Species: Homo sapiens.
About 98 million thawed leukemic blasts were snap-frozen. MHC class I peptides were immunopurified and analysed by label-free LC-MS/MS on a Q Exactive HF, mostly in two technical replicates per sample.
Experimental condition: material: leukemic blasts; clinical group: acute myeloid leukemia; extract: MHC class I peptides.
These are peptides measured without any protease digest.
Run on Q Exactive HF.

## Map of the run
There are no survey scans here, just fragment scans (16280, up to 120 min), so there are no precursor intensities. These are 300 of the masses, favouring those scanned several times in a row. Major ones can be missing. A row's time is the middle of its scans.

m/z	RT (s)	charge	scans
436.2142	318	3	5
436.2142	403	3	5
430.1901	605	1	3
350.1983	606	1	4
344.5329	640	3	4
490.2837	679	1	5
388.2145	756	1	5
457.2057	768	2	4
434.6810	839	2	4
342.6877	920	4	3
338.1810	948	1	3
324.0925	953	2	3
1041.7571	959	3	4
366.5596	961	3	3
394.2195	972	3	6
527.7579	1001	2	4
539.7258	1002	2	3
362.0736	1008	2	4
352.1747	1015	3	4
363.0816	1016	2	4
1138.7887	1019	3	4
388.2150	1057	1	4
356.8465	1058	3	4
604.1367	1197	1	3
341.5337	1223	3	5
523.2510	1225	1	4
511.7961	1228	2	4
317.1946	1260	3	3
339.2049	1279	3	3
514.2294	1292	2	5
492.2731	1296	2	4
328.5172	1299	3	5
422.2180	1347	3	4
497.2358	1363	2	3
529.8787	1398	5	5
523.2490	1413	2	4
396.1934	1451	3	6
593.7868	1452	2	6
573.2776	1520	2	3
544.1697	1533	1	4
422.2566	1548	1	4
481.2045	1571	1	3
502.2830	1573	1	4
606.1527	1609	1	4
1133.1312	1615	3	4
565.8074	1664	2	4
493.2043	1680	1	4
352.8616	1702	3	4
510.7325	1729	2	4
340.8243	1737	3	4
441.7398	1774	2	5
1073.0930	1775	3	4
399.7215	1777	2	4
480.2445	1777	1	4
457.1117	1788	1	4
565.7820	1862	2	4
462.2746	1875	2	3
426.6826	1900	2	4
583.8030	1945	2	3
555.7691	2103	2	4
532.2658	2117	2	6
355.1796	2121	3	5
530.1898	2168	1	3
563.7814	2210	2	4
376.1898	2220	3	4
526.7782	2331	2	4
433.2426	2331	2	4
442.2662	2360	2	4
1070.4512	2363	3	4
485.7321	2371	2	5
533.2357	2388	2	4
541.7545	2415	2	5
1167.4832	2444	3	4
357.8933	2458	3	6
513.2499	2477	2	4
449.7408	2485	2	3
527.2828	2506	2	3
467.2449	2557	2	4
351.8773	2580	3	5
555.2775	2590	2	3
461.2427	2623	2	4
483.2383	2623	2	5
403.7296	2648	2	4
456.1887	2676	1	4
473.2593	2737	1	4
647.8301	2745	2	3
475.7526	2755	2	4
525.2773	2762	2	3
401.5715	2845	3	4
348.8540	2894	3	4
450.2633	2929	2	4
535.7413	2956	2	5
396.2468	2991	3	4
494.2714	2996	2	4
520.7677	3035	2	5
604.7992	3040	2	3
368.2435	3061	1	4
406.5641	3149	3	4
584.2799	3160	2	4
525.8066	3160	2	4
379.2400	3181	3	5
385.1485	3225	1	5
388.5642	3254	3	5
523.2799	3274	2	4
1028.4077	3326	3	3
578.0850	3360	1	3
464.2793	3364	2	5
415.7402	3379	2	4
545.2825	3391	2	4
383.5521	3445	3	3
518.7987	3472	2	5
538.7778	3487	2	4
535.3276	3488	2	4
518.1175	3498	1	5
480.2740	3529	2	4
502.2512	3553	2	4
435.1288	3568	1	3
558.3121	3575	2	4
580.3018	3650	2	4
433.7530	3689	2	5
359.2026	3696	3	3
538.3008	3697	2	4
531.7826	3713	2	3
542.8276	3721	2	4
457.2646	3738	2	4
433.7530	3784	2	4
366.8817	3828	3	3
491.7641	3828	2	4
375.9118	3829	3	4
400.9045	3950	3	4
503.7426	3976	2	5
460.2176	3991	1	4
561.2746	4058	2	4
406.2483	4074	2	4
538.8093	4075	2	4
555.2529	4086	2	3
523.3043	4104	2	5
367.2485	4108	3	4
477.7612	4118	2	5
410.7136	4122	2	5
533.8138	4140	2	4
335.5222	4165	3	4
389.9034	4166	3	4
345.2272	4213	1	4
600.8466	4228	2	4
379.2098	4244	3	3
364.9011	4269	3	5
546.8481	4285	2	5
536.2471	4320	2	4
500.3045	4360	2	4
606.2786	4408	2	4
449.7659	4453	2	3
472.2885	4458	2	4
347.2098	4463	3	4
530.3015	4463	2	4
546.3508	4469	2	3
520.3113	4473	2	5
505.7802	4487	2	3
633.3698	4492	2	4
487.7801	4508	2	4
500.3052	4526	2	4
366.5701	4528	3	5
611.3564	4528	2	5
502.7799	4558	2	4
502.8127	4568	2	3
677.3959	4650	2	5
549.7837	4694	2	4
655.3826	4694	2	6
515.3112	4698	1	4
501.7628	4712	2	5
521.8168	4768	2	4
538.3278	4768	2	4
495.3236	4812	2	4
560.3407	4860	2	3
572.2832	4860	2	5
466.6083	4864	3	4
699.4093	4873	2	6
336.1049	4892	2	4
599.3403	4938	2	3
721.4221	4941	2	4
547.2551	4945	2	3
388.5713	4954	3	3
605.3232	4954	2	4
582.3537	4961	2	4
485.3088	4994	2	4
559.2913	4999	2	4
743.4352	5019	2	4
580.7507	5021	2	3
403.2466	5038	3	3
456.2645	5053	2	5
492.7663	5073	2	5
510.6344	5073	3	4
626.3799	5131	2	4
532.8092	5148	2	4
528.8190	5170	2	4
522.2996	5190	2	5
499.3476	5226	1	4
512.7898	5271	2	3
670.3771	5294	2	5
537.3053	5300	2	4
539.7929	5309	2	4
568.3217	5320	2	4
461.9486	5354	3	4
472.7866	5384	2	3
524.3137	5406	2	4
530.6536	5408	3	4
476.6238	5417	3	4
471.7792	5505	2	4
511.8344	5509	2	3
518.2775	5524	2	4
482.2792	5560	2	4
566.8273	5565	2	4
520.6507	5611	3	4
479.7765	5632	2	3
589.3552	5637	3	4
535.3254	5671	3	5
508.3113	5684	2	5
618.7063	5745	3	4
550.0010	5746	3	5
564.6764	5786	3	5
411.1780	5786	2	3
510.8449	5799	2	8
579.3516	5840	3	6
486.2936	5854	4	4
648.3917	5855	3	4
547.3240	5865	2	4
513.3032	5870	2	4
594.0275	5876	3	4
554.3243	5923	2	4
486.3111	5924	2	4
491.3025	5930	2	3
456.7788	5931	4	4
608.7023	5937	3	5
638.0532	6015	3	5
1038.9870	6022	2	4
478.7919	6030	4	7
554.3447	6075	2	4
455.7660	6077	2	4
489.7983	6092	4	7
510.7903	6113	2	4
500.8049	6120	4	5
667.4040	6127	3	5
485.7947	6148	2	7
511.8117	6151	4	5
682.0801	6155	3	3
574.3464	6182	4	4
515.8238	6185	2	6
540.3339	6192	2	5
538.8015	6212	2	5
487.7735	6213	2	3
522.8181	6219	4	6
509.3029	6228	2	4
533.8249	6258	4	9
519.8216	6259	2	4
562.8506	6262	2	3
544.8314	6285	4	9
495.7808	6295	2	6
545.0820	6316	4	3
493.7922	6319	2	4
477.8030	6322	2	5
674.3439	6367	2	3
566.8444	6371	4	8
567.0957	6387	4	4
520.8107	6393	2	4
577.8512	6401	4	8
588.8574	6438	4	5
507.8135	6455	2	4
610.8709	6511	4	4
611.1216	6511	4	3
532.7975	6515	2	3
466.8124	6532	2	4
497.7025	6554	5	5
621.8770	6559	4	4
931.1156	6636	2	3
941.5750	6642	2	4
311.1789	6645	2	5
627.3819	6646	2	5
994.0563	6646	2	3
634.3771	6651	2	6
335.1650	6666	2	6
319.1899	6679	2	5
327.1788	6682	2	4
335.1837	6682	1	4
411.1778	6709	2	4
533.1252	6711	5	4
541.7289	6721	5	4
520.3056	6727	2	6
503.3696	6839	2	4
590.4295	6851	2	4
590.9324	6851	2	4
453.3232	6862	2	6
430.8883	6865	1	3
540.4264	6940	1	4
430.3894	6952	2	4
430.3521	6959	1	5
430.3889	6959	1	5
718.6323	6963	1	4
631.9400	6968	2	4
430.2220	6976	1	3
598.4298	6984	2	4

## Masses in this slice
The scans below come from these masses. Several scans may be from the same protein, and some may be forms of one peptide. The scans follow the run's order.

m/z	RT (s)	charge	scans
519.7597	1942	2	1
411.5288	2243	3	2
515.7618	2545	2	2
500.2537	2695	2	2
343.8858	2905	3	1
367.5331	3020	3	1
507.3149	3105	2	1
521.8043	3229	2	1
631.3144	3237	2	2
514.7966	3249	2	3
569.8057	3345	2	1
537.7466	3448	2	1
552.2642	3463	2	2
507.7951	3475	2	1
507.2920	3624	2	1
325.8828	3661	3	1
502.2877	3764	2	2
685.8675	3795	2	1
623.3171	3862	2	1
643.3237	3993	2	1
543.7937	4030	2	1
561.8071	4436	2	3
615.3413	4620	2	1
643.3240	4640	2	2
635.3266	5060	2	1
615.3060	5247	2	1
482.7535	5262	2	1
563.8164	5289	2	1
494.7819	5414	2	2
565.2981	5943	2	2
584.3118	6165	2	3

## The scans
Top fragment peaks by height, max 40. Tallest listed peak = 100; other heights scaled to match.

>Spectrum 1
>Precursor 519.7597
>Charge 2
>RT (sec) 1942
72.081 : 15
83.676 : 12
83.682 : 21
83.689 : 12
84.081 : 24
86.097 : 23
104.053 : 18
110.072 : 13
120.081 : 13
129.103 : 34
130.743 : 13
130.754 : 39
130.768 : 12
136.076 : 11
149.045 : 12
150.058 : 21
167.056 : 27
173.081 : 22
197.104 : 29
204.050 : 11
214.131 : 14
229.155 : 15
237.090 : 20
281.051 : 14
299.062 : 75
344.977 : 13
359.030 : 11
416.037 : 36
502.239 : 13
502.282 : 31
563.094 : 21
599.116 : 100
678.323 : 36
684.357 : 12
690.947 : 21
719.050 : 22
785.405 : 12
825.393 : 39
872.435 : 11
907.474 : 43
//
Peptide matches:
  GRFPRSTSM (99%)
Identified fragments:
104.053  imm M
120.081  imm F
150.058  y1
197.104  b2-NH3
214.131  b2
237.090  y2
678.323  y6
684.357  b6-NH3
785.405  b7-NH3
825.393  y7
872.435  b8-NH3

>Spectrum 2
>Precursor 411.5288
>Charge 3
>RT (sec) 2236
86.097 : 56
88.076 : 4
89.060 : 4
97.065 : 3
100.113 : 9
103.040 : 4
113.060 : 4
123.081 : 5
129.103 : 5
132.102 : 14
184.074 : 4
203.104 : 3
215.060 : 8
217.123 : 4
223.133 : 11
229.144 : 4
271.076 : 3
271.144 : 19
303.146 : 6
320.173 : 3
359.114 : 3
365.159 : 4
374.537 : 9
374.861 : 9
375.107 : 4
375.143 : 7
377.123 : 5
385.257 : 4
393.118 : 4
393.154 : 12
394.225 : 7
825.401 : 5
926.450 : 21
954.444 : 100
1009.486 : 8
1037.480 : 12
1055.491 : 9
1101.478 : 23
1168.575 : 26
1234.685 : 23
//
Peptide matches:
  YRYGREEM[Oxidation]L (95%)
Identified fragments:
86.097  imm L/I
132.102  y1
303.146  b2-NH3
320.173  b2
825.401  b6
926.450  a7
954.444  b7
1037.480  b8-CH4SO
1101.478  b8

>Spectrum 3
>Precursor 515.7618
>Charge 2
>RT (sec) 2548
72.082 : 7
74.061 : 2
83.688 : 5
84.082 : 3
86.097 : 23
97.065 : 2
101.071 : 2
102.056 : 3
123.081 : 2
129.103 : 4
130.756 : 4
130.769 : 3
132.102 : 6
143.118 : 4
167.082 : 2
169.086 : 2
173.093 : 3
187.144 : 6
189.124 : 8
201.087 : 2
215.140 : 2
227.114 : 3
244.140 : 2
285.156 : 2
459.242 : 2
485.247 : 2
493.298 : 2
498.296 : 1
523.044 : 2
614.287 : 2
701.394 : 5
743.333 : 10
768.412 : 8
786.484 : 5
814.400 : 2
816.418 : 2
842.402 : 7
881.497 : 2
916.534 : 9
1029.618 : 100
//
Peptide matches:
  REAQEEVGL (99%)
Identified fragments:
72.082  imm V
86.097  imm L/I
101.071  imm Q
102.056  imm E
132.102  y1
189.124  y2
485.247  b4
614.287  b5
743.333  b6
842.402  b7

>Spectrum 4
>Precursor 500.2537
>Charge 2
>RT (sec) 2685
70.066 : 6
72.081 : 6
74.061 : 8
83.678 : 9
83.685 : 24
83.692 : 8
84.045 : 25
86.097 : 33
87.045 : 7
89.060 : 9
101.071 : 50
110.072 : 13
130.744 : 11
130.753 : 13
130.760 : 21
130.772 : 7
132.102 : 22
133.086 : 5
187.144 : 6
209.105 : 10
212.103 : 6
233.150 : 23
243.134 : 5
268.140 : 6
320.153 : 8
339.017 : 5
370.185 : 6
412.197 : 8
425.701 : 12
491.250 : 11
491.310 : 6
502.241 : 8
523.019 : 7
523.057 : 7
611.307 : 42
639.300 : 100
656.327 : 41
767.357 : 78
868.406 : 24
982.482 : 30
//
Peptide matches:
  [Gln->pyro-Glu]-QRFSHQTL (90%)
Identified fragments:
74.061  imm T
84.045  a1
86.097  imm L/I
101.071  imm Q
110.072  imm H
132.102  y1
233.150  y2
268.140  b2
320.153  b5 2+
425.701  b7-H2O 2+
491.250  prec-H2O 2+
502.241  b4
611.307  a5
639.300  b5
767.357  b6
868.406  b7

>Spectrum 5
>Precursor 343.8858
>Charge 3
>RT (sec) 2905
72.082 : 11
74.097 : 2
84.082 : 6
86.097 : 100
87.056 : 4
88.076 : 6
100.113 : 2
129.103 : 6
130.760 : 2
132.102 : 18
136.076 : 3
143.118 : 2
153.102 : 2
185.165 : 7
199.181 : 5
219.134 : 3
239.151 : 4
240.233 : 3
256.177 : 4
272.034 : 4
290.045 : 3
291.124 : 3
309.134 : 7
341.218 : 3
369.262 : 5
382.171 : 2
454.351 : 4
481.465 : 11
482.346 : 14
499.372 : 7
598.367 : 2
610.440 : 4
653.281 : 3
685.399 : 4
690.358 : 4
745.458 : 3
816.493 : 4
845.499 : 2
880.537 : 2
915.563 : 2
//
Peptide matches:
  VRLLKNSSL (99%)
Identified fragments:
72.082  imm V
84.082  imm K-NH3
86.097  imm L/I
87.056  imm N
132.102  y1
219.134  y2
239.151  b2-NH3
256.177  b2
369.262  b3
454.351  a4
482.346  b4
610.440  b5
880.537  b8-H2O

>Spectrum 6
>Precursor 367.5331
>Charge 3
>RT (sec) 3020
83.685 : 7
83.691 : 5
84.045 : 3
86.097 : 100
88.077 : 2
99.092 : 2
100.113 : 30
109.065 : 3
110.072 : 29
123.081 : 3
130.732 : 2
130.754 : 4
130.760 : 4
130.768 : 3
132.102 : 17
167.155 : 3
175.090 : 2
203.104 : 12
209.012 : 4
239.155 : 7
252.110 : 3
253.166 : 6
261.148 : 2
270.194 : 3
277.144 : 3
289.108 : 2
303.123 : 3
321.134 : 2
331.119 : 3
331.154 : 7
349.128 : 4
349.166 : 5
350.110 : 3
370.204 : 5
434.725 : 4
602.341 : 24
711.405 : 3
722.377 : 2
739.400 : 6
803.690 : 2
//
Peptide matches:
  IRFANHETL (99%)
Identified fragments:
84.045  imm E-H2O
86.097  imm L/I
110.072  imm H
132.102  y1
252.110  internal NH
253.166  b2-NH3
270.194  b2
370.204  b6 2+
434.725  b7 2+
602.341  b5
711.405  a6
722.377  b6-NH3
739.400  b6

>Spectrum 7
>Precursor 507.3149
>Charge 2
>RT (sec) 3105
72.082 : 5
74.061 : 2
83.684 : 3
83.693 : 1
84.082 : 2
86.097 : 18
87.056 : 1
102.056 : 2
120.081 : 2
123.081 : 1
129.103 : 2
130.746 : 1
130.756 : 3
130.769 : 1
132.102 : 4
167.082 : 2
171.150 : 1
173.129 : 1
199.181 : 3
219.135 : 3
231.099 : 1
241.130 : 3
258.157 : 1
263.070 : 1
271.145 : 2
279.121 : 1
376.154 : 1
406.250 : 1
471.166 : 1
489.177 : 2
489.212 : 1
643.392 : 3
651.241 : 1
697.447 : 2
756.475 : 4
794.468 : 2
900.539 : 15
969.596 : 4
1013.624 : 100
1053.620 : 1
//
Peptide matches:
  TRIGLRNAL (99%)
Identified fragments:
74.061  a1
86.097  imm L/I
87.056  imm N
132.102  y1
241.130  b2-NH3
258.157  b2
406.250  b7 2+
643.392  y6
697.447  b6
756.475  y7
794.468  b7-NH3
1013.624  prec

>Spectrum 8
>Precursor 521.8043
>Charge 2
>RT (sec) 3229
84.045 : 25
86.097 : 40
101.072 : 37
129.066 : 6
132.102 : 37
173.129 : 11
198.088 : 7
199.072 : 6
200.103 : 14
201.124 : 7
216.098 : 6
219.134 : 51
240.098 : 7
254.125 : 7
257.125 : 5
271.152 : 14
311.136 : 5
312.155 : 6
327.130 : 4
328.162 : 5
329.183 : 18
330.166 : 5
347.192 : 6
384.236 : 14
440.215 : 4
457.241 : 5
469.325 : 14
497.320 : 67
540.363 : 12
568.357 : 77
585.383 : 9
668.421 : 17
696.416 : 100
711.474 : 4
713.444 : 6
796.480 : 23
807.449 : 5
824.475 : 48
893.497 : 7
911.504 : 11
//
Peptide matches:
  NRLLAQQSL (99%)
Identified fragments:
84.045  imm Q-NH3
86.097  imm L/I
101.072  imm Q
132.102  y1
198.088  internal QS-H2O
200.103  internal AQ
201.124  y2-H2O
216.098  internal QS
219.134  y2
254.125  b2-NH3
257.125  internal QQ
271.152  b2
328.162  internal AQQ
329.183  y3-H2O
330.166  y3-NH3
347.192  y3
384.236  b3
457.241  y4-H2O
469.325  a4
497.320  b4
540.363  a5
568.357  b5
668.421  a6
696.416  b6
796.480  a7
807.449  b7-NH3
824.475  b7
893.497  b8-H2O
911.504  b8

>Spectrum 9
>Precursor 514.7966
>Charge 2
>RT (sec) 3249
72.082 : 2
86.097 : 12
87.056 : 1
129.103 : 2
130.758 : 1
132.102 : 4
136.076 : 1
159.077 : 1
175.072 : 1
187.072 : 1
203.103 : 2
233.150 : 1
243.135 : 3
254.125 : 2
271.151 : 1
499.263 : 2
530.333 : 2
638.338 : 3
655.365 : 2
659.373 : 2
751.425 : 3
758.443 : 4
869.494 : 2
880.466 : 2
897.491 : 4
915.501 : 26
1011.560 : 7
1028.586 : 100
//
Peptide matches:
  NRVERLEL (99%)
Identified fragments:
72.082  imm V
86.097  imm L/I
87.056  a1
132.102  y1
243.135  y2-H2O
254.125  b2-NH3
271.151  b2
499.263  b4
530.333  y4
638.338  b5-NH3
655.365  b5
659.373  y5
751.425  b6-NH3
758.443  y6
869.494  a7
880.466  b7-NH3
897.491  b7
1028.586  prec

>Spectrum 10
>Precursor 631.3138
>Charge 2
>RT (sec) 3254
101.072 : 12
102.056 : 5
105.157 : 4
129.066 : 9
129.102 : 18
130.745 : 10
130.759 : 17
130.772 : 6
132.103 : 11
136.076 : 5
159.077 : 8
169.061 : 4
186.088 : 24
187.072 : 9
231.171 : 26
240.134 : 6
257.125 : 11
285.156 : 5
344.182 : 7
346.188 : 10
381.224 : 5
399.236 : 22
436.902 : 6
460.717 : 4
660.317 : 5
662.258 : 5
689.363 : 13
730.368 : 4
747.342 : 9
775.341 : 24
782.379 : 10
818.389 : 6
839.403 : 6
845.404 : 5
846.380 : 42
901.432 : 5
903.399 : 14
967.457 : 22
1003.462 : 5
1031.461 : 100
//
Peptide matches:
  GEDGRM[Oxidation]IAGQVL (99%)
Identified fragments:
101.072  imm Q
102.056  imm E
129.066  internal AG
132.103  y1
159.077  a2
169.061  b2-H2O
186.088  internal GQ
187.072  b2
231.171  y2
257.125  internal AGQ
285.156  internal GQV
662.258  b6
747.342  a7
775.341  b7
782.379  b8-CH4SO
818.389  a8
839.403  b9-CH4SO
846.380  b8
903.399  b9
967.457  b10-CH4SO
1003.462  a10
1031.461  b10

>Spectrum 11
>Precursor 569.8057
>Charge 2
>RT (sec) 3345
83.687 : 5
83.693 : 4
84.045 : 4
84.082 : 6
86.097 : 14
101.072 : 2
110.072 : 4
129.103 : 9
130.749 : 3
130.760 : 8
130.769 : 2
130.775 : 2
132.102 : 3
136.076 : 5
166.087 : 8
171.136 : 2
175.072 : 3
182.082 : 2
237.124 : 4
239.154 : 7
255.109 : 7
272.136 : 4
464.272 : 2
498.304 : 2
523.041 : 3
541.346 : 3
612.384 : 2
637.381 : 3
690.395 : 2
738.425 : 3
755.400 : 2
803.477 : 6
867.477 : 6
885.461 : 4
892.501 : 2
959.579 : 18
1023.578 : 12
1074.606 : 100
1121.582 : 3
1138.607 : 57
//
Peptide matches:
  DRLLRTM[Oxidation]AF (99%)
Identified fragments:
86.097  imm L/I
166.087  y1
237.124  y2
255.109  b2-NH3
272.136  b2
498.304  b4
637.381  b5-NH3
690.395  y6-CH4SO
738.425  b6-NH3
803.477  y7-CH4SO
867.477  y7
885.461  b7-NH3
959.579  y8-CH4SO
1023.578  y8
1138.607  prec

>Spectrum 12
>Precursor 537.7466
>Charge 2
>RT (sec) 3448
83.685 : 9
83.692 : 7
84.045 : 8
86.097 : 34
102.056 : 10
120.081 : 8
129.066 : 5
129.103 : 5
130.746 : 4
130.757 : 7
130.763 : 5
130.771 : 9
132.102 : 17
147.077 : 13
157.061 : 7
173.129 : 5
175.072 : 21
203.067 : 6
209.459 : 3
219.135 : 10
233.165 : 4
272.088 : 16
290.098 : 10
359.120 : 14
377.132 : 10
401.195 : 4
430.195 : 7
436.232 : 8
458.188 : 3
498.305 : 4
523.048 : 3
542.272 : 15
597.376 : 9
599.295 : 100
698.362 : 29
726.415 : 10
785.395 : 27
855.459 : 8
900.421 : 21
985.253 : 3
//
Peptide matches:
  SSDSVGGFRY (99%)
Identified fragments:
120.081  imm F
147.077  a2
157.061  b2-H2O
175.072  b2
203.067  internal SD
272.088  b3-H2O
290.098  b3
359.120  b4-H2O
377.132  b4
458.188  b5-H2O
542.272  y4
599.295  y5
698.362  y6
785.395  y7
900.421  y8

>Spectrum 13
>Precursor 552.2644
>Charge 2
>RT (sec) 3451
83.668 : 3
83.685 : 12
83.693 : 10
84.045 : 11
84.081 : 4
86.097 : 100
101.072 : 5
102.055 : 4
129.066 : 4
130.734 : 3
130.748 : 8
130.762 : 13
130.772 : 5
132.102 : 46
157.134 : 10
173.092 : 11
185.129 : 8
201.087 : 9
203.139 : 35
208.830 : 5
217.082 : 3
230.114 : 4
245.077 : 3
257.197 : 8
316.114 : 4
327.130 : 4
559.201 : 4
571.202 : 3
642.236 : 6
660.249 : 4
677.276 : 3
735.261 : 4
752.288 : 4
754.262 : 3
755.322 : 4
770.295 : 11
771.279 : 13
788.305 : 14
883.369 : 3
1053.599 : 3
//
Peptide matches:
  AEDENTQIAL (99%)
Identified fragments:
84.045  imm E-H2O
86.097  imm L/I
101.072  imm Q
102.055  imm E
132.102  y1
173.092  a2
185.129  y2-H2O
201.087  b2
203.139  y2
217.082  internal ED-CO
230.114  internal TQ
245.077  internal ED
316.114  b3
559.201  b5
642.236  b6-H2O
660.249  b6
770.295  b7-H2O
771.279  b7-NH3
788.305  b7

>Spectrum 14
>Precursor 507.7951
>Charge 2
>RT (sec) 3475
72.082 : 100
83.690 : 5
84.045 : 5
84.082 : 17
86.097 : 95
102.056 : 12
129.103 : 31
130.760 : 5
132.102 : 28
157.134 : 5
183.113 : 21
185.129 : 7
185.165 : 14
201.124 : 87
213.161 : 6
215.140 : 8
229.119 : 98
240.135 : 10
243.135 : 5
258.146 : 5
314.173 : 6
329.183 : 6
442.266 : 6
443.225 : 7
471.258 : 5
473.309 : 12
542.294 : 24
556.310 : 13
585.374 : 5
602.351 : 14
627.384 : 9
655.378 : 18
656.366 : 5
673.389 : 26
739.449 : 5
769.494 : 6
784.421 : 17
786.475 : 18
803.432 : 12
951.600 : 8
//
Peptide matches:
  VEIAEKNVL (99%)
Identified fragments:
72.082  imm V
84.045  imm E-H2O
84.082  imm K-NH3
86.097  imm L/I
102.056  imm E
132.102  y1
157.134  internal IA-CO
185.129  internal IA
201.124  a2
213.161  y2-H2O
215.140  internal EI-CO
229.119  b2
240.135  internal EK-H2O
243.135  internal EI
258.146  internal EK
314.173  internal EIA
329.183  internal AEK
442.266  internal IAEK
443.225  internal AEKN
471.258  internal EKNV
473.309  y4
602.351  y5
655.378  y6-H2O
656.366  y6-NH3
673.389  y6
784.421  b7
786.475  y7

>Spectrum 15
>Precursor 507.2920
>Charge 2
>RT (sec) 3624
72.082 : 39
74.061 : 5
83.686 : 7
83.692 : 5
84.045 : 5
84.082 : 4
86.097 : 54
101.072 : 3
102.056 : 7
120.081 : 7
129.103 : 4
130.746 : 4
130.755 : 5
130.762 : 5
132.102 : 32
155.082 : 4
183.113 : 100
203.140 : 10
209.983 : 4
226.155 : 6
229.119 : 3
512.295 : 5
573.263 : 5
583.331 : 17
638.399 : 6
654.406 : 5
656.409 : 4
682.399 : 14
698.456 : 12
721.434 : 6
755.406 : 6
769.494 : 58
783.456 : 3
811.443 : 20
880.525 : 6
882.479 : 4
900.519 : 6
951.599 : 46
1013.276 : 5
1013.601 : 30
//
Peptide matches:
  NRLQAVEAL (99%)
Identified fragments:
72.082  imm V
84.045  imm E-H2O
86.097  imm L/I
101.072  imm Q
102.056  imm E
132.102  y1
203.140  y2
512.295  b4
583.331  b5
654.406  a6
682.399  b6
811.443  b7
882.479  b8

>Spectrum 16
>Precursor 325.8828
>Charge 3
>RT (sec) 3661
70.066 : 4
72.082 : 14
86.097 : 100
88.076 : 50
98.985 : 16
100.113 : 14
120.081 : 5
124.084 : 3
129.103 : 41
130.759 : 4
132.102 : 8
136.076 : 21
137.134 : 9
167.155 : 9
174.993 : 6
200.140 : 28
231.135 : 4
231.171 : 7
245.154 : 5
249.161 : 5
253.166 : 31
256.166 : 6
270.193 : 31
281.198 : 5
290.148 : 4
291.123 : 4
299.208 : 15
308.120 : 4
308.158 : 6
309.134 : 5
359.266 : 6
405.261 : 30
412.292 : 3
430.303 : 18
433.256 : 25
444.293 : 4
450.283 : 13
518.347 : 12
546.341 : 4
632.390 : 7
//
Peptide matches:
  LRYIAKVL (99%)
Identified fragments:
72.082  imm V
86.097  imm L/I
132.102  y1
136.076  imm Y
200.140  internal AK
231.171  y2
253.166  b2-NH3
270.193  b2
299.208  internal AKV
359.266  y3
405.261  a3
412.292  y4-H2O
430.303  y4
433.256  b3
518.347  a4
546.341  b4

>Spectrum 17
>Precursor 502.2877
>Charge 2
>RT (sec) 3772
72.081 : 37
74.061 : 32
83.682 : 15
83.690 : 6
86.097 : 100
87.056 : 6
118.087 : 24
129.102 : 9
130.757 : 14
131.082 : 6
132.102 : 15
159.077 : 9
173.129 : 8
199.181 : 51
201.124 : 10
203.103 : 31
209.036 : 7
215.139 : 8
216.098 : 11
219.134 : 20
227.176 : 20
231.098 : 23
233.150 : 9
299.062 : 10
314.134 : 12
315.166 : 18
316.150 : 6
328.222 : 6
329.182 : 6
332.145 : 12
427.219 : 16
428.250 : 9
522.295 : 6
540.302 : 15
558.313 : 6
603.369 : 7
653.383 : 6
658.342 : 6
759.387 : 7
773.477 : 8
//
Peptide matches:
  TEAVKEITL (99%)
Identified fragments:
72.081  imm V
74.061  a1
86.097  imm L/I
132.102  y1
203.103  a2
215.139  y2-H2O
231.098  b2
233.150  y2
328.222  y3-H2O
428.250  internal EAVK
603.369  y5
658.342  b6
773.477  y7

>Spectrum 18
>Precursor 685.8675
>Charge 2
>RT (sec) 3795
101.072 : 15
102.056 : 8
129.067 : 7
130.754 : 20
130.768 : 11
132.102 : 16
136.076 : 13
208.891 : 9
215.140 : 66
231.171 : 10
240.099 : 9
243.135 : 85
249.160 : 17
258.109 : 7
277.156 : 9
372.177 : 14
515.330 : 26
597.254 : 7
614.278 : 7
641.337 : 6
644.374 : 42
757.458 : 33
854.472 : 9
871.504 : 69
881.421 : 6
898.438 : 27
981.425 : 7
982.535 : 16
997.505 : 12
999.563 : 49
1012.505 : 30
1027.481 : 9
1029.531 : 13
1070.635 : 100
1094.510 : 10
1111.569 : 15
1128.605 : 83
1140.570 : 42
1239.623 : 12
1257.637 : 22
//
Peptide matches:
  IEEQNLERQVL (99%)
Identified fragments:
101.072  imm Q
102.056  imm E
132.102  y1
215.140  a2
231.171  y2
240.099  internal EQ-H2O
243.135  b2
258.109  internal EQ
372.177  b3
515.330  y4
597.254  b5-NH3
614.278  b5
644.374  y5
757.458  y6
854.472  y7-NH3
871.504  y7
982.535  y8-NH3
999.563  y8
1012.505  b8
1111.569  y9-NH3
1128.605  y9
1140.570  b9
1239.623  b10
1257.637  y10

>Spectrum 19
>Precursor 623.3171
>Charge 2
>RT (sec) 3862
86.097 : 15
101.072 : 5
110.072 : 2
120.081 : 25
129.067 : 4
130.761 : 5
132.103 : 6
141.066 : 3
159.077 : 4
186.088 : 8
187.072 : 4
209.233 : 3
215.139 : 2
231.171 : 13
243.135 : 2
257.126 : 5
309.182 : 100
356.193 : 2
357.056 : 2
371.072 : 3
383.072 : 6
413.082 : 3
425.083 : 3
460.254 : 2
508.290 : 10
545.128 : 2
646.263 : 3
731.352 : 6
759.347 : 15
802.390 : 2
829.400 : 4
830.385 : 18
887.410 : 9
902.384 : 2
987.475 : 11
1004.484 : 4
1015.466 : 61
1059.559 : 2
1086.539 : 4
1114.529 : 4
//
Compared with scan 10, the neutral mass is about 15.99 Da lighter. The peaks in common include that scan's b2, y1 and y2. Moved by the same mass: scan 10's b6 to 646.263, b7 to 759.347, b8 to 830.385, b9 to 887.410, b10 to 1015.466.
Peptide matches:
  GEDGRMIAGQVL (99%)
Identified fragments:
86.097  imm L/I
101.072  imm Q
129.067  internal AG
132.103  y1
159.077  a2
186.088  internal GQ
187.072  b2
231.171  y2
257.126  internal AGQ
356.193  internal AGQV
646.263  b6
731.352  a7
759.347  b7
802.390  a8
830.385  b8
887.410  b9
987.475  a10
1015.466  b10
1059.559  y10
1086.539  a11
1114.529  b11

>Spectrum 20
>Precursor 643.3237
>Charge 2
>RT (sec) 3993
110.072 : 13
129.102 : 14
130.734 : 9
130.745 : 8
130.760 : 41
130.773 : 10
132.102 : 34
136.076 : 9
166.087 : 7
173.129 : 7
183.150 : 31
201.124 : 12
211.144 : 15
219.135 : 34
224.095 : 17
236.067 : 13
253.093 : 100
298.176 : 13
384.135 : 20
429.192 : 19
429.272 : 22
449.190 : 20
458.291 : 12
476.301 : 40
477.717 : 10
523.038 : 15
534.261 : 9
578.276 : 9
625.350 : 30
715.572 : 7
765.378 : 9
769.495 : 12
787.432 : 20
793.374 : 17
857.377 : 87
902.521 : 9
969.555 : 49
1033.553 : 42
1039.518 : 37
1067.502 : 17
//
Peptide matches:
  DHMLRGM[Oxidation]PLSL (99%)
Identified fragments:
110.072  imm H
132.102  y1
183.150  internal PL-CO
201.124  y2-H2O
211.144  internal PL
219.135  y2
253.093  b2
298.176  internal PLS
384.135  b3
429.192  b7 2+
429.272  y4
477.717  b8 2+
534.261  b9 2+
793.374  b7-CH4SO
857.377  b7
902.521  y8
969.555  y9-CH4SO
1033.553  y9

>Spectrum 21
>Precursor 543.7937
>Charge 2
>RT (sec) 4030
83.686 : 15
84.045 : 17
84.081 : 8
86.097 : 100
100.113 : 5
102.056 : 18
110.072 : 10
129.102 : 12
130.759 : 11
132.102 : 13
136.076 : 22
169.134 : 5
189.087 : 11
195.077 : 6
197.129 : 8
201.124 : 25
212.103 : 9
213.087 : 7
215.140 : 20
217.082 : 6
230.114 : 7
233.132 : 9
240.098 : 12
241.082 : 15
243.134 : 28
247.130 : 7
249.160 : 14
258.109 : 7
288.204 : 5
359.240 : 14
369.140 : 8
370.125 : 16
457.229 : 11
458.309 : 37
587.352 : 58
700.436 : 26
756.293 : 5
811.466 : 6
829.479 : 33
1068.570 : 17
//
Peptide matches:
  QEELEVARL (99%)
Identified fragments:
84.045  imm E-H2O
86.097  imm L/I
102.056  imm E
132.102  y1
215.140  internal EL-CO
230.114  a2
240.098  b2-H2O
241.082  b2-NH3
243.134  internal EL
258.109  b2
288.204  y2
359.240  y3
369.140  b3-H2O
370.125  b3-NH3
458.309  y4
587.352  y5
700.436  y6
811.466  y7-H2O
829.479  y7

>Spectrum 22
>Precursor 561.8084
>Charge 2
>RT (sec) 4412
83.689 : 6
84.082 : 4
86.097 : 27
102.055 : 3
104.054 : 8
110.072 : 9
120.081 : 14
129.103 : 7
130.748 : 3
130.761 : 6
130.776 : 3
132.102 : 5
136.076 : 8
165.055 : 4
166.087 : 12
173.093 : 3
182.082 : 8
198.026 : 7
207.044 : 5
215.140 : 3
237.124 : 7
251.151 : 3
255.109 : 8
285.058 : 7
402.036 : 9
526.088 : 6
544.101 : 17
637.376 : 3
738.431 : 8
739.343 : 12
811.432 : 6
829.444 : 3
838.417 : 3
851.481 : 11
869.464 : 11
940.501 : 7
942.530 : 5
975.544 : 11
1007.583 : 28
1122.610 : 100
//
Compared with scan 11, this peptide measures about 15.99 Da lighter. Recurring here: that scan's y1 and y2. Moved by the same mass: that scan's y7 to 851.481, y8 to 1007.583.
Peptide matches:
  DRLLRTMAF (99%)
Identified fragments:
86.097  imm L/I
104.054  imm M
120.081  imm F
166.087  y1
237.124  y2
255.109  b2-NH3
637.376  b5-NH3
738.431  b6-NH3
851.481  y7
869.464  b7-NH3
940.501  b8-NH3
1007.583  y8
1122.610  prec

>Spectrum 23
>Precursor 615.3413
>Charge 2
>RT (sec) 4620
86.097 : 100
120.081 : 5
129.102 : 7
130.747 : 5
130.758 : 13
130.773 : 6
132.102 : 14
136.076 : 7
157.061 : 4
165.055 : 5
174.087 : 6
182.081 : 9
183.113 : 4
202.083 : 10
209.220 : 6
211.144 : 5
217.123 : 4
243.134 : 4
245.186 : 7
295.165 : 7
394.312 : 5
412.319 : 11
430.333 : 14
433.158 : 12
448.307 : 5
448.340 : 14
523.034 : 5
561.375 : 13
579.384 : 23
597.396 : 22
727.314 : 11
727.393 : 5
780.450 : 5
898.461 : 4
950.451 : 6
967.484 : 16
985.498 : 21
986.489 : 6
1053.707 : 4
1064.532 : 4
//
Peptide matches:
  KENLELNGSIL (90%)
Identified fragments:
86.097  imm L/I
132.102  y1
245.186  y2
727.393  b6
898.461  b8
967.484  b9-H2O
985.498  b9

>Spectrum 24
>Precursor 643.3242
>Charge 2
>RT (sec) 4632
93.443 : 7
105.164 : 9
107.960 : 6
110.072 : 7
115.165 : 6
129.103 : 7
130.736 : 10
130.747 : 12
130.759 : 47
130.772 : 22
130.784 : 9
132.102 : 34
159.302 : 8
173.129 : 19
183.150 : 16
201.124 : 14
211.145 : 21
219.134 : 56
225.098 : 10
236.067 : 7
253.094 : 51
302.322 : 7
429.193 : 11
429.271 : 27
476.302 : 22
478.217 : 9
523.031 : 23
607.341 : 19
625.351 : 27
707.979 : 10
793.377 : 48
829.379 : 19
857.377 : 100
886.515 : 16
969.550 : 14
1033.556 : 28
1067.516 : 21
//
The same precursor as scan 20, but 11 min later. A modification may sit on another residue here, which would move the fragments between the two sites. Shared peaks include scan 20's b2, b7, b7 2+, y1, y2, y4 and y9.
Peptide matches:
  DHM[Oxidation]LRGMPLSL (95%)
Identified fragments:
110.072  imm H
132.102  y1
183.150  internal PL-CO
201.124  y2-H2O
211.145  internal PL
219.134  y2
225.098  a2
253.094  b2
429.193  b7 2+
429.271  y4
793.377  b7-CH4SO
829.379  a7
857.377  b7
886.515  y8
969.550  y9-CH4SO
1033.556  y9
1067.516  b9

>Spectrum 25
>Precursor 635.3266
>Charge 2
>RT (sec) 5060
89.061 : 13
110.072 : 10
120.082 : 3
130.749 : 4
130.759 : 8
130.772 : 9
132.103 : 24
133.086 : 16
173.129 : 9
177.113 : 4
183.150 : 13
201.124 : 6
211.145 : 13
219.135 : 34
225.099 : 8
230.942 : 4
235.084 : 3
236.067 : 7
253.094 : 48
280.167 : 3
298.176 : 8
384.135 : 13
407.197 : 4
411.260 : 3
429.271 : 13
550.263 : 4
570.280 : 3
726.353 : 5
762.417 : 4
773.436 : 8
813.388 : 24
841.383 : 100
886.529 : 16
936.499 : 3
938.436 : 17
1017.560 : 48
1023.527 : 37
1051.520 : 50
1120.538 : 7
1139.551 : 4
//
Relative to scan 20, the neutral mass is about 15.99 Da lighter. The peaks in common include that scan's b2, b3, y1, y2 and y4. Shifted by that mass: scan 20's b7 to 841.383, y9 to 1017.560.
Peptide matches:
  DHMLRGMPLSL (99%)
Identified fragments:
110.072  imm H
132.103  y1
183.150  internal PL-CO
201.124  y2-H2O
211.145  internal PL
219.135  y2
225.099  a2
235.084  b2-H2O
253.094  b2
280.167  internal PLS-H2O
298.176  internal PLS
384.135  b3
411.260  y4-H2O
429.271  y4
773.436  y7
813.388  a7
841.383  b7
938.436  b8
1017.560  y9
1023.527  a9
1051.520  b9
1120.538  b10-H2O

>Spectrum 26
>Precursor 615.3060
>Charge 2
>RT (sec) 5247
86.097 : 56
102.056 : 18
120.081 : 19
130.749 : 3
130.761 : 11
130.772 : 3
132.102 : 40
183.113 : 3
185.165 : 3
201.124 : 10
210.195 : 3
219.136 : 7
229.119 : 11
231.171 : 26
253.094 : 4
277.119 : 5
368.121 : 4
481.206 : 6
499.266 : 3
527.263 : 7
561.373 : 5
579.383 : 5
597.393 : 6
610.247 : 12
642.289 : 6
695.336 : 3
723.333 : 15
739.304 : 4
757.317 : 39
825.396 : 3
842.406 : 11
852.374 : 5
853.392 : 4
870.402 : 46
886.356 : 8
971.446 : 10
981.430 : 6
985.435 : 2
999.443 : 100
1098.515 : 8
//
Peptide matches:
  FEIHDDIEVL (99%)
Identified fragments:
86.097  imm L/I
102.056  imm E
120.081  imm F
132.102  y1
201.124  internal DI-CO
229.119  internal DI
231.171  y2
253.094  internal HD
277.119  b2
368.121  internal HDD
481.206  internal IHDD
499.266  a4
527.263  b4
642.289  b5
739.304  b6-H2O
757.317  b6
842.406  a7
870.402  b7
971.446  a8
981.430  b8-H2O
999.443  b8
1098.515  b9

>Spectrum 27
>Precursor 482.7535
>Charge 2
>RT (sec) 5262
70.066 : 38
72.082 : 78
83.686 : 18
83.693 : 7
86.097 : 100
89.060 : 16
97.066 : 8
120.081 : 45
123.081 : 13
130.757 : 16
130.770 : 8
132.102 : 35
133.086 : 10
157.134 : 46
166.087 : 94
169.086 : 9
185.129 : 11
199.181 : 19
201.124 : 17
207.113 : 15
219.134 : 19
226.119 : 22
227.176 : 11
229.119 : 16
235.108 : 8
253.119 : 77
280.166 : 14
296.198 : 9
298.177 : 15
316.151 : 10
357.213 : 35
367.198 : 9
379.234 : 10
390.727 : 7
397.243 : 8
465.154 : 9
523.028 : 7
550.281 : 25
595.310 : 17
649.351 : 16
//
Peptide matches:
  VESPLSVSF (75%)
Identified fragments:
70.066  imm P
72.082  imm V
86.097  imm L/I
120.081  imm F
166.087  y1
201.124  a2
229.119  b2
235.108  y2-H2O
253.119  y2
280.166  internal SPL-H2O
298.177  internal SPL
316.151  b3
397.243  internal PLSV
595.310  b6-H2O
649.351  y6

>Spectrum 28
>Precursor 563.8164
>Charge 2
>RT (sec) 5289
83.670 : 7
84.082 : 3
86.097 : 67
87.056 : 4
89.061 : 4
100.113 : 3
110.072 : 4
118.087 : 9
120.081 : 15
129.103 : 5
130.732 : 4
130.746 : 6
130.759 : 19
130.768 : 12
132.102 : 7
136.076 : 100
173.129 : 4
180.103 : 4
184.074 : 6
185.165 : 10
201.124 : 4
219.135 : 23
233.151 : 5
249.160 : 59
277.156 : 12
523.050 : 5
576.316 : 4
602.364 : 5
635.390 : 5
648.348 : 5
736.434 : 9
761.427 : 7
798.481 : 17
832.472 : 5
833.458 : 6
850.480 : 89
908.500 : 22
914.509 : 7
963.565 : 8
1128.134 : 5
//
Peptide matches:
  YLNTRLFTV (99%)
Identified fragments:
86.097  imm L/I
87.056  imm N
118.087  y1
120.081  imm F
136.076  imm Y
201.124  y2-H2O
219.135  y2
249.160  a2
277.156  b2
635.390  y5
648.348  b5
736.434  y6
761.427  b6
832.472  y7-H2O
833.458  y7-NH3
850.480  y7
908.500  b7
963.565  y8

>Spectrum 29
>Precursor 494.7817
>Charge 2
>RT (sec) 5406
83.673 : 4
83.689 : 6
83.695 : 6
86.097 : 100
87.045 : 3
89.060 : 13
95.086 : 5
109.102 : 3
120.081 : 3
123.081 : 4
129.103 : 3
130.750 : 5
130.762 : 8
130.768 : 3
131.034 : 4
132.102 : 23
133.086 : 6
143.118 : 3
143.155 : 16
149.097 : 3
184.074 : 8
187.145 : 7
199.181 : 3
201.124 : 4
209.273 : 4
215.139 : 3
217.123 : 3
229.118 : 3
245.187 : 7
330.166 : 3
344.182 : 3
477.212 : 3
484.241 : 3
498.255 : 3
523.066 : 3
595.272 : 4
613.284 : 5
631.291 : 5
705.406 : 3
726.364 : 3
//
Peptide matches:
  VETATELLL (95%)
Identified fragments:
86.097  imm L/I
132.102  y1
201.124  a2
229.118  b2
245.187  y2
330.166  b3
344.182  internal TEL
484.241  b5-H2O
613.284  b6-H2O
631.291  b6
726.364  b7-H2O

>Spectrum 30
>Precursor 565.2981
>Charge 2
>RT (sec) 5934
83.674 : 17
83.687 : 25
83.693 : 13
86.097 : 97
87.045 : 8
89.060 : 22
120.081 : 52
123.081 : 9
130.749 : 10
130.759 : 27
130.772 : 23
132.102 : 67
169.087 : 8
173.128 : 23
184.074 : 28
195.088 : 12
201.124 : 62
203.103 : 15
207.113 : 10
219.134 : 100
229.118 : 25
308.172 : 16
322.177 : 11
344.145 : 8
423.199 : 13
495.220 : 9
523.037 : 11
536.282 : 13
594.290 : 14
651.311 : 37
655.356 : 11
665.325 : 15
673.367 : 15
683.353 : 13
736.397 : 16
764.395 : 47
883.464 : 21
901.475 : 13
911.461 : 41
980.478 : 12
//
Peptide matches:
  VEDIHGLFSL (99%)
Identified fragments:
86.097  imm L/I
120.081  imm F
132.102  y1
195.088  internal HG
201.124  a2
219.134  y2
229.118  b2
308.172  internal IHG
344.145  b3
423.199  internal DIHG
495.220  internal EDIH
594.290  b5
651.311  b6
655.356  y6-H2O
673.367  y6
736.397  a7
764.395  b7
883.464  y8-H2O
901.475  y8
911.461  b8
980.478  b9-H2O

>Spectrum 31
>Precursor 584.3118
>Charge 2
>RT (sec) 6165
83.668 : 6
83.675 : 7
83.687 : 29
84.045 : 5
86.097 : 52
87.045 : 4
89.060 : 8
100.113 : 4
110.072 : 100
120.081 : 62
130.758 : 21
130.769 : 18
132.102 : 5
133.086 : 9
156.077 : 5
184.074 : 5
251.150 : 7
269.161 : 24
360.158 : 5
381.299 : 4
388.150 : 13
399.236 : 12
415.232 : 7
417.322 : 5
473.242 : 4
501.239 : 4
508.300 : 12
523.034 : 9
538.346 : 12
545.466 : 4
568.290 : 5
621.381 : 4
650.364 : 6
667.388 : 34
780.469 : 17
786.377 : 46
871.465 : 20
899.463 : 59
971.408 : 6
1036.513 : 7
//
Peptide matches:
  [Gln->pyro-Glu]-QEFLERIHL (99%)
Identified fragments:
84.045  a1
86.097  imm L/I
110.072  imm H
120.081  imm F
132.102  y1
251.150  y2-H2O
269.161  y2
360.158  a3
388.150  b3
399.236  internal LER
473.242  a4
501.239  b4
538.346  y4
650.364  y5-NH3
667.388  y5
780.469  y6
786.377  b6
871.465  a7
899.463  b7
1036.513  b8

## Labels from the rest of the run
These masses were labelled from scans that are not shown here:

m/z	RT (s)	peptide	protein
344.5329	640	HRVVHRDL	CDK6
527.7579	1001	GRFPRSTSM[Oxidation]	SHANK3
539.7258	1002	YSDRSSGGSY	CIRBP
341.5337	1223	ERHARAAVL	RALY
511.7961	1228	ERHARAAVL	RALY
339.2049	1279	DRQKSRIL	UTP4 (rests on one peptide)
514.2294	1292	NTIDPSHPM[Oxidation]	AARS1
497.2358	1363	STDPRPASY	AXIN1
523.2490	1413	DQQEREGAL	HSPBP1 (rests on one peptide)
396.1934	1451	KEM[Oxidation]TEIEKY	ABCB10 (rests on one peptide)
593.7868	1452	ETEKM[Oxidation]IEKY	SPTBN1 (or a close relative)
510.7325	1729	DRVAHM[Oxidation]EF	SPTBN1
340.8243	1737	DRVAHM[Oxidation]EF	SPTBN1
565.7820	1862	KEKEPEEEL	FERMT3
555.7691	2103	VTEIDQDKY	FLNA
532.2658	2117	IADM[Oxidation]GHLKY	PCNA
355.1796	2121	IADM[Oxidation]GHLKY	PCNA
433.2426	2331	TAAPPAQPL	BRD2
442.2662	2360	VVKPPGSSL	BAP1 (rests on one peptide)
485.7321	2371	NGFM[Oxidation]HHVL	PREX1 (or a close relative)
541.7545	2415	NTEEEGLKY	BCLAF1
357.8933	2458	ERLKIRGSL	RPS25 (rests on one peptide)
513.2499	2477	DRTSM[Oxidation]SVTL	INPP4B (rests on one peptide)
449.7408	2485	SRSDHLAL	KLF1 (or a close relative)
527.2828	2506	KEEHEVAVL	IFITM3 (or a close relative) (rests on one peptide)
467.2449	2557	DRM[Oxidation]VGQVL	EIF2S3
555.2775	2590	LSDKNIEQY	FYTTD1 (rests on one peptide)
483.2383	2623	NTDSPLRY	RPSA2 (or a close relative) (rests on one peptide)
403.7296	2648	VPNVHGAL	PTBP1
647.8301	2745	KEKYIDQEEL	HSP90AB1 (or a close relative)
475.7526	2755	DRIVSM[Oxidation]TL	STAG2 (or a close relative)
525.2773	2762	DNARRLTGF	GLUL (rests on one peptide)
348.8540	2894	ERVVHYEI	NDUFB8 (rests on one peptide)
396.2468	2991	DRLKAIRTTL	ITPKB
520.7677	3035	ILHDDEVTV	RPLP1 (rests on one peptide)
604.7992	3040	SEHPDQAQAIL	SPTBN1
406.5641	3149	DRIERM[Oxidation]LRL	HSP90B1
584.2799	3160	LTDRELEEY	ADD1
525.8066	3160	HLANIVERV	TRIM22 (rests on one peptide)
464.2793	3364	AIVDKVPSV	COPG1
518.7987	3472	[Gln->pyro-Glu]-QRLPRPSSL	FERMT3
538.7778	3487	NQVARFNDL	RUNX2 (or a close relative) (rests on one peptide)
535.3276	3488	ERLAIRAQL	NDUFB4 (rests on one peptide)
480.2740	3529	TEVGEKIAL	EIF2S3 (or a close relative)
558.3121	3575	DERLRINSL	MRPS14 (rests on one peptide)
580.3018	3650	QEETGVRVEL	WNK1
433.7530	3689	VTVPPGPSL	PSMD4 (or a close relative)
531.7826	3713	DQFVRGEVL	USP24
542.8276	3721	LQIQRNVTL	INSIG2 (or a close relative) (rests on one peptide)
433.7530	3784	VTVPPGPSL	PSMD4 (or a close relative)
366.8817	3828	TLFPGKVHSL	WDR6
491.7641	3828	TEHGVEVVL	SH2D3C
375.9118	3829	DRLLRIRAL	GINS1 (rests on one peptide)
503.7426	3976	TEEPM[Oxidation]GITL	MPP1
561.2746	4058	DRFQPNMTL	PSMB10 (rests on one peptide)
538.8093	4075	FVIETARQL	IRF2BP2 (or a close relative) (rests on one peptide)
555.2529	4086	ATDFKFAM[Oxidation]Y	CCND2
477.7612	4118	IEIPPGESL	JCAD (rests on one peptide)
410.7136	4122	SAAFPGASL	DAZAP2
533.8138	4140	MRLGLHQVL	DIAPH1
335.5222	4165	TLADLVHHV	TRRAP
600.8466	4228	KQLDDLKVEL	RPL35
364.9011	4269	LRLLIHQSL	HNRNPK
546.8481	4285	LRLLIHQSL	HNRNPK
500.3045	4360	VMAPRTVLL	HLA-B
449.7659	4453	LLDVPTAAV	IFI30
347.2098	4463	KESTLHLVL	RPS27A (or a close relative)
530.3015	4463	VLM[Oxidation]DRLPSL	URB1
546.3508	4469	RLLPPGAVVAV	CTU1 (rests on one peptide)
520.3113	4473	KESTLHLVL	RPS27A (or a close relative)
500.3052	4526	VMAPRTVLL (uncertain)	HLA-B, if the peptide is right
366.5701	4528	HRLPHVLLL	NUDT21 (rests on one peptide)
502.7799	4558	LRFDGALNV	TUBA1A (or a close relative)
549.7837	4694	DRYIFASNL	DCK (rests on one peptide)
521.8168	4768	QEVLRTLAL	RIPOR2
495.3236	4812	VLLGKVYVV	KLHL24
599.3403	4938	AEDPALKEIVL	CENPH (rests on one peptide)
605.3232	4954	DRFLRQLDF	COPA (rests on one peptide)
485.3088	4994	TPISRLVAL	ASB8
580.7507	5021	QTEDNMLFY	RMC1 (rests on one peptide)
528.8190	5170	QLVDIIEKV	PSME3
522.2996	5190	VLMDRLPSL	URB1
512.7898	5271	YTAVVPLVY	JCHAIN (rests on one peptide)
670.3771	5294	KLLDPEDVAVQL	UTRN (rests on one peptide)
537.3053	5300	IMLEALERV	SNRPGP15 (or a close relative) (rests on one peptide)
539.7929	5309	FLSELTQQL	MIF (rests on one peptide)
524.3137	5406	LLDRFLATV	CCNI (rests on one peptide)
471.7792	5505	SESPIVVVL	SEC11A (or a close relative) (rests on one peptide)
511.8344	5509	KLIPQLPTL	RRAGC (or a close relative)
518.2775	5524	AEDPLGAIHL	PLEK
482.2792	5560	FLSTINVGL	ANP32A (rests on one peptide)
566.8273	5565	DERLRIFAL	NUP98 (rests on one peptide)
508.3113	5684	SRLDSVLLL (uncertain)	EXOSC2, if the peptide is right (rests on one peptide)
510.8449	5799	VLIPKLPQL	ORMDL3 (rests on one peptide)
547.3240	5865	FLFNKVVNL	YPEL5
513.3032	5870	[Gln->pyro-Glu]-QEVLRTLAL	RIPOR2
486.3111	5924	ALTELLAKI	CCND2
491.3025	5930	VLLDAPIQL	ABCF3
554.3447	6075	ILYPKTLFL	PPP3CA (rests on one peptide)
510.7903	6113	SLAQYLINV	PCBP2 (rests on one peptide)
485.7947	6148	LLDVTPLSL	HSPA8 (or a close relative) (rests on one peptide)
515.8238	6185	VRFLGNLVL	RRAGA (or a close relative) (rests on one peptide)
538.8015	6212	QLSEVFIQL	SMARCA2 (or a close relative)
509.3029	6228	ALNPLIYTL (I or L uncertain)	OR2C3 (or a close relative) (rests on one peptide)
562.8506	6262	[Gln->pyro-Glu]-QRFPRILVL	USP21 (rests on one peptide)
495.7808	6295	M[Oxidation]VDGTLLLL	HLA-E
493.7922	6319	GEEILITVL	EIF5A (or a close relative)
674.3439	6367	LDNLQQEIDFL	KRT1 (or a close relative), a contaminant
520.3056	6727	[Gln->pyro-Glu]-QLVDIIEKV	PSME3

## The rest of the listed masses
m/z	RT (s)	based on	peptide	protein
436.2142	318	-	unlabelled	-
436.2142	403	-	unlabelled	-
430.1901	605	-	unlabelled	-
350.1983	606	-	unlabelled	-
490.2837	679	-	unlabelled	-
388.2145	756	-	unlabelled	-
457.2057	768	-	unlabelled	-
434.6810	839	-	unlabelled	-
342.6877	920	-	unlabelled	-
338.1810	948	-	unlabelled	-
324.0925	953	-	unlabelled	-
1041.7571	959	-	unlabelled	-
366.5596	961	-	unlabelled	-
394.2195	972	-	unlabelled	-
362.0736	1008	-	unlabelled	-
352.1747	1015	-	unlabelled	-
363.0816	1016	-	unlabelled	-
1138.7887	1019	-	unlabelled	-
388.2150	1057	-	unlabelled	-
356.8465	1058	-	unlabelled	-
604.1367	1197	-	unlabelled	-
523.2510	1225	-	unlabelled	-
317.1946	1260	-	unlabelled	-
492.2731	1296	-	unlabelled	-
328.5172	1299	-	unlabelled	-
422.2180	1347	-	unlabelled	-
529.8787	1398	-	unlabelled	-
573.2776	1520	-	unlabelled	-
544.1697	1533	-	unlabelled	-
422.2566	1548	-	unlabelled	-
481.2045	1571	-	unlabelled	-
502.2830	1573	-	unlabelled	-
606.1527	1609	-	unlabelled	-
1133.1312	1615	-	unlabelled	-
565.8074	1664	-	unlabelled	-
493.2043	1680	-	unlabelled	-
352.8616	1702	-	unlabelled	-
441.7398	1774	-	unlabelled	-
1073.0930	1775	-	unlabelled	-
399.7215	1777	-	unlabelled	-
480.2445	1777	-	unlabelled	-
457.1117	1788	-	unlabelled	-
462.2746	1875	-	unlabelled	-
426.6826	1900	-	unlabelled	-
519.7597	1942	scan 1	GRFPRSTSM	SHANK3
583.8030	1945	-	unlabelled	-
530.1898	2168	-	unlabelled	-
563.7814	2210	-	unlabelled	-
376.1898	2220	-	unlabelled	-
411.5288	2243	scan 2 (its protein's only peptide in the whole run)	YRYGREEM[Oxidation]L	GIGYF2 (or a close relative) (rests on one peptide)
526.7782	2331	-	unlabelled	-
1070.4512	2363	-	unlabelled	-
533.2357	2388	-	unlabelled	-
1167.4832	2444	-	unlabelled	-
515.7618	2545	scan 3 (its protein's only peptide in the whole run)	REAQEEVGL	NUDT7 (rests on one peptide)
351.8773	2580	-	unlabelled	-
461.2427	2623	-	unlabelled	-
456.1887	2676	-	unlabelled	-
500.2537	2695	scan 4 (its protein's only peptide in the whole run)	[Gln->pyro-Glu]-QRFSHQTL	MED12 (rests on one peptide)
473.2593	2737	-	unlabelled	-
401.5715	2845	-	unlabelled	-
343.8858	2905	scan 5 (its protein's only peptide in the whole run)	VRLLKNSSL	USP40 (rests on one peptide)
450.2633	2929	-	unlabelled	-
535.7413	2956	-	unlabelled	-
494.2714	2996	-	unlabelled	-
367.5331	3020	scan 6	IRFANHETL	UBASH3B
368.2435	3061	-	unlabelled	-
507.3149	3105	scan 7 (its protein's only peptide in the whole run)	TRIGLRNAL	BLTP1 (rests on one peptide)
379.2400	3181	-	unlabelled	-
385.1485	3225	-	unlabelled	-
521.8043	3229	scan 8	NRLLAQQSL	SATB1
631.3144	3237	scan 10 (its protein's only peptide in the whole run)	GEDGRM[Oxidation]IAGQVL	HNRNPC (rests on one peptide)
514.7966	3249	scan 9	NRVERLEL	CCDC88C
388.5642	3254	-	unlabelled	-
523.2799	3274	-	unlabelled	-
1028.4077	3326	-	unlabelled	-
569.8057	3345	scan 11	DRLLRTM[Oxidation]AF	ZYG11B
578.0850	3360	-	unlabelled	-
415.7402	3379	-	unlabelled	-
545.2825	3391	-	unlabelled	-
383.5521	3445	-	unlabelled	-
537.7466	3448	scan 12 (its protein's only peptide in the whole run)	SSDSVGGFRY	CLINT1 (rests on one peptide)
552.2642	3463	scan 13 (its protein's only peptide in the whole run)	AEDENTQIAL	NUBP1 (rests on one peptide)
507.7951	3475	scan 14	VEIAEKNVL	AKAP9
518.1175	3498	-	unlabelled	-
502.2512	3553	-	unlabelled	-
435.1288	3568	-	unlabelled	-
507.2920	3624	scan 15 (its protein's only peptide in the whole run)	NRLQAVEAL	CLIP2 (rests on one peptide)
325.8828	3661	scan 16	LRYIAKVL	IQGAP2
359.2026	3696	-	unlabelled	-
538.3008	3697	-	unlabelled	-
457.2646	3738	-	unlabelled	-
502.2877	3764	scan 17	TEAVKEITL	ATG3
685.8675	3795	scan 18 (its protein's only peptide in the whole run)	IEEQNLERQVL	GSE1 (rests on one peptide)
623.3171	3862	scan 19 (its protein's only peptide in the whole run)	GEDGRMIAGQVL	HNRNPC (rests on one peptide)
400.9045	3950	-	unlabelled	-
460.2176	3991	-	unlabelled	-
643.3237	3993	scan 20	DHMLRGM[Oxidation]PLSL	TMC6
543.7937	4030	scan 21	QEELEVARL	IQGAP2
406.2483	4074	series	probably a PEG-type polymer or detergent, one of a series with steps of C2H4O	-
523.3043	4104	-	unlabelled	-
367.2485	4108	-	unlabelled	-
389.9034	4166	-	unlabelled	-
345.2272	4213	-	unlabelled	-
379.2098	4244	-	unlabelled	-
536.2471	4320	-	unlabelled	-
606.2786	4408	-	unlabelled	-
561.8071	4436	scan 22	DRLLRTMAF	ZYG11B
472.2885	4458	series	probably a PEG-type polymer or detergent, one of a series with steps of C2H4O	-
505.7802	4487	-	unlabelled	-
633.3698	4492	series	probably a PEG-type polymer or detergent, one of a series with steps of C2H4O	-
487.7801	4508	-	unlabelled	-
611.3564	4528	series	probably a PEG-type polymer or detergent, one of a series with steps of C2H4O	-
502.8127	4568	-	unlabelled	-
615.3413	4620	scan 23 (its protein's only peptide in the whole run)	KENLELNGSIL	PRC1 (rests on one peptide)
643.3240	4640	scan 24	DHM[Oxidation]LRGMPLSL	TMC6
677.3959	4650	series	probably a PEG-type polymer or detergent, one of a series with steps of C2H4O	-
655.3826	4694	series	probably a PEG-type polymer or detergent, one of a series with steps of C2H4O	-
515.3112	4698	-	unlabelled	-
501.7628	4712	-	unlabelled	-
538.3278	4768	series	probably a PEG-type polymer or detergent, one of a series with steps of C2H4O	-
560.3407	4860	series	probably a PEG-type polymer or detergent, one of a series with steps of C2H4O	-
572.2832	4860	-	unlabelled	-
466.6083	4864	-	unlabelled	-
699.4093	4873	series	probably a PEG-type polymer or detergent, one of a series with steps of C2H4O	-
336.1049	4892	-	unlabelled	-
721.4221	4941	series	probably a PEG-type polymer or detergent, one of a series with steps of C2H4O	-
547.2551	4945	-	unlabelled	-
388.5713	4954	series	probably a PEG-type polymer or detergent, one of a series with steps of C2H4O	-
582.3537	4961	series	probably a PEG-type polymer or detergent, one of a series with steps of C2H4O	-
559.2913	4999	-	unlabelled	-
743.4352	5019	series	probably a PEG-type polymer or detergent, one of a series with steps of C2H4O	-
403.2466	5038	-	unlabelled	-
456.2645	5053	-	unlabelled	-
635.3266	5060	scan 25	DHMLRGMPLSL	TMC6
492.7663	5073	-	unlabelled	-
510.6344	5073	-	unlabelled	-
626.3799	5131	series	probably a PEG-type polymer or detergent, one of a series with steps of C2H4O	-
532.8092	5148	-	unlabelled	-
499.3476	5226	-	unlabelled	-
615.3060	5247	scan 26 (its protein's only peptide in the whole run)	FEIHDDIEVL	TFDP2 (or a close relative) (rests on one peptide)
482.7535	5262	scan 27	VESPLSVSF (uncertain)	-
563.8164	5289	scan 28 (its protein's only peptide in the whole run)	YLNTRLFTV	FTO (rests on one peptide)
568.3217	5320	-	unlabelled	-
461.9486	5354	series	probably a PEG-type polymer or detergent, one of a series with steps of C2H4O	-
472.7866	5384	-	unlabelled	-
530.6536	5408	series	probably a PEG-type polymer or detergent, one of a series with steps of C2H4O	-
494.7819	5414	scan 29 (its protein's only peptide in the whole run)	VETATELLL	UBE2K (rests on one peptide)
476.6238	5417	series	probably a PEG-type polymer or detergent, one of a series with steps of C2H4O	-
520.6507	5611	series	probably a PEG-type polymer or detergent, one of a series with steps of C2H4O	-
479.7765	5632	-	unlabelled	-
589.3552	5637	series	probably a PEG-type polymer or detergent, one of a series with steps of C2H4O	-
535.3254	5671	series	probably a PEG-type polymer or detergent, one of a series with steps of C2H4O	-
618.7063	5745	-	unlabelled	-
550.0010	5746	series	probably a PEG-type polymer or detergent, one of a series with steps of C2H4O	-
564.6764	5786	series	probably a PEG-type polymer or detergent, one of a series with steps of C2H4O	-
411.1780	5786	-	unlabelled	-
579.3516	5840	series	probably a PEG-type polymer or detergent, one of a series with steps of C2H4O	-
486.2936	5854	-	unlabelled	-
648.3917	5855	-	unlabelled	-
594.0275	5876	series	probably a PEG-type polymer or detergent, one of a series with steps of C2H4O	-
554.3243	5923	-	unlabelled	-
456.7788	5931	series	probably a PEG-type polymer or detergent, one of a series with steps of C2H4O	-
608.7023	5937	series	probably a PEG-type polymer or detergent, one of a series with steps of C2H4O	-
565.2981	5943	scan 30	VEDIHGLFSL	EIF3A
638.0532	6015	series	probably a PEG-type polymer or detergent, one of a series with steps of C2H4O	-
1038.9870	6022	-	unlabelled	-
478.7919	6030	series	probably a PEG-type polymer or detergent, one of a series with steps of C2H4O	-
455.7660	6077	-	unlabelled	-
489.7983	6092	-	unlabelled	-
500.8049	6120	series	probably a PEG-type polymer or detergent, one of a series with steps of C2H4O	-
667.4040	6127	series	probably a PEG-type polymer or detergent, one of a series with steps of C2H4O	-
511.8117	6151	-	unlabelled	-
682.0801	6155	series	probably a PEG-type polymer or detergent, one of a series with steps of C2H4O	-
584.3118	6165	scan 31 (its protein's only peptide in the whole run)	[Gln->pyro-Glu]-QEFLERIHL	SAMSN1 (rests on one peptide)
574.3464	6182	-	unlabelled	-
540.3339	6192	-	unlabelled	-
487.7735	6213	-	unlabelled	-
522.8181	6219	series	probably a PEG-type polymer or detergent, one of a series with steps of C2H4O	-
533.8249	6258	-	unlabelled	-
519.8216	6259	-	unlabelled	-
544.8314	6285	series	probably a PEG-type polymer or detergent, one of a series with steps of C2H4O	-
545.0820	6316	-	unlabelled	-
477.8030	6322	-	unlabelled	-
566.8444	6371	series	probably a PEG-type polymer or detergent, one of a series with steps of C2H4O	-
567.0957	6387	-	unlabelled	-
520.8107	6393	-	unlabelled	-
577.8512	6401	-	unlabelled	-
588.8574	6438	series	probably a PEG-type polymer or detergent, one of a series with steps of C2H4O	-
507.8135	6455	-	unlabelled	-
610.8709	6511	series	probably a PEG-type polymer or detergent, one of a series with steps of C2H4O	-
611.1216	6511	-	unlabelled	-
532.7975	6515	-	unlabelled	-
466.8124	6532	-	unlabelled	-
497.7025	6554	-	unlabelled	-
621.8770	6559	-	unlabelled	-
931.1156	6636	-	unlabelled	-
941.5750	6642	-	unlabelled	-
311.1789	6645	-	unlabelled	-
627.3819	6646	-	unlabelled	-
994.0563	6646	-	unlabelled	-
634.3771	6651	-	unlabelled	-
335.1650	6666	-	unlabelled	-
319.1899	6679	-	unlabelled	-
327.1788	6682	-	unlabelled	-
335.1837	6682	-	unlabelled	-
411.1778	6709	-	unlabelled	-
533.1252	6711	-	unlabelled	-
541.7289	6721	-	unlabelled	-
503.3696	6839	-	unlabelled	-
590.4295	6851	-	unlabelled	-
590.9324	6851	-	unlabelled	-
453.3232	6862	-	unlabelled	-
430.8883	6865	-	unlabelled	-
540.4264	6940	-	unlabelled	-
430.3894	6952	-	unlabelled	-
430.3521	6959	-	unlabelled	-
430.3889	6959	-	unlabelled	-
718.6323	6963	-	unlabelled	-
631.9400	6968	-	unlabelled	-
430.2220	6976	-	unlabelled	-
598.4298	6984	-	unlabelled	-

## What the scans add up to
- Scans 16 and 21: 2 peptides of Ras GTPase-activating-like protein IQGAP2 (IQGAP2, Q13576). These scans cover residues 799-807 and 1073-1080 of its 1575 residues.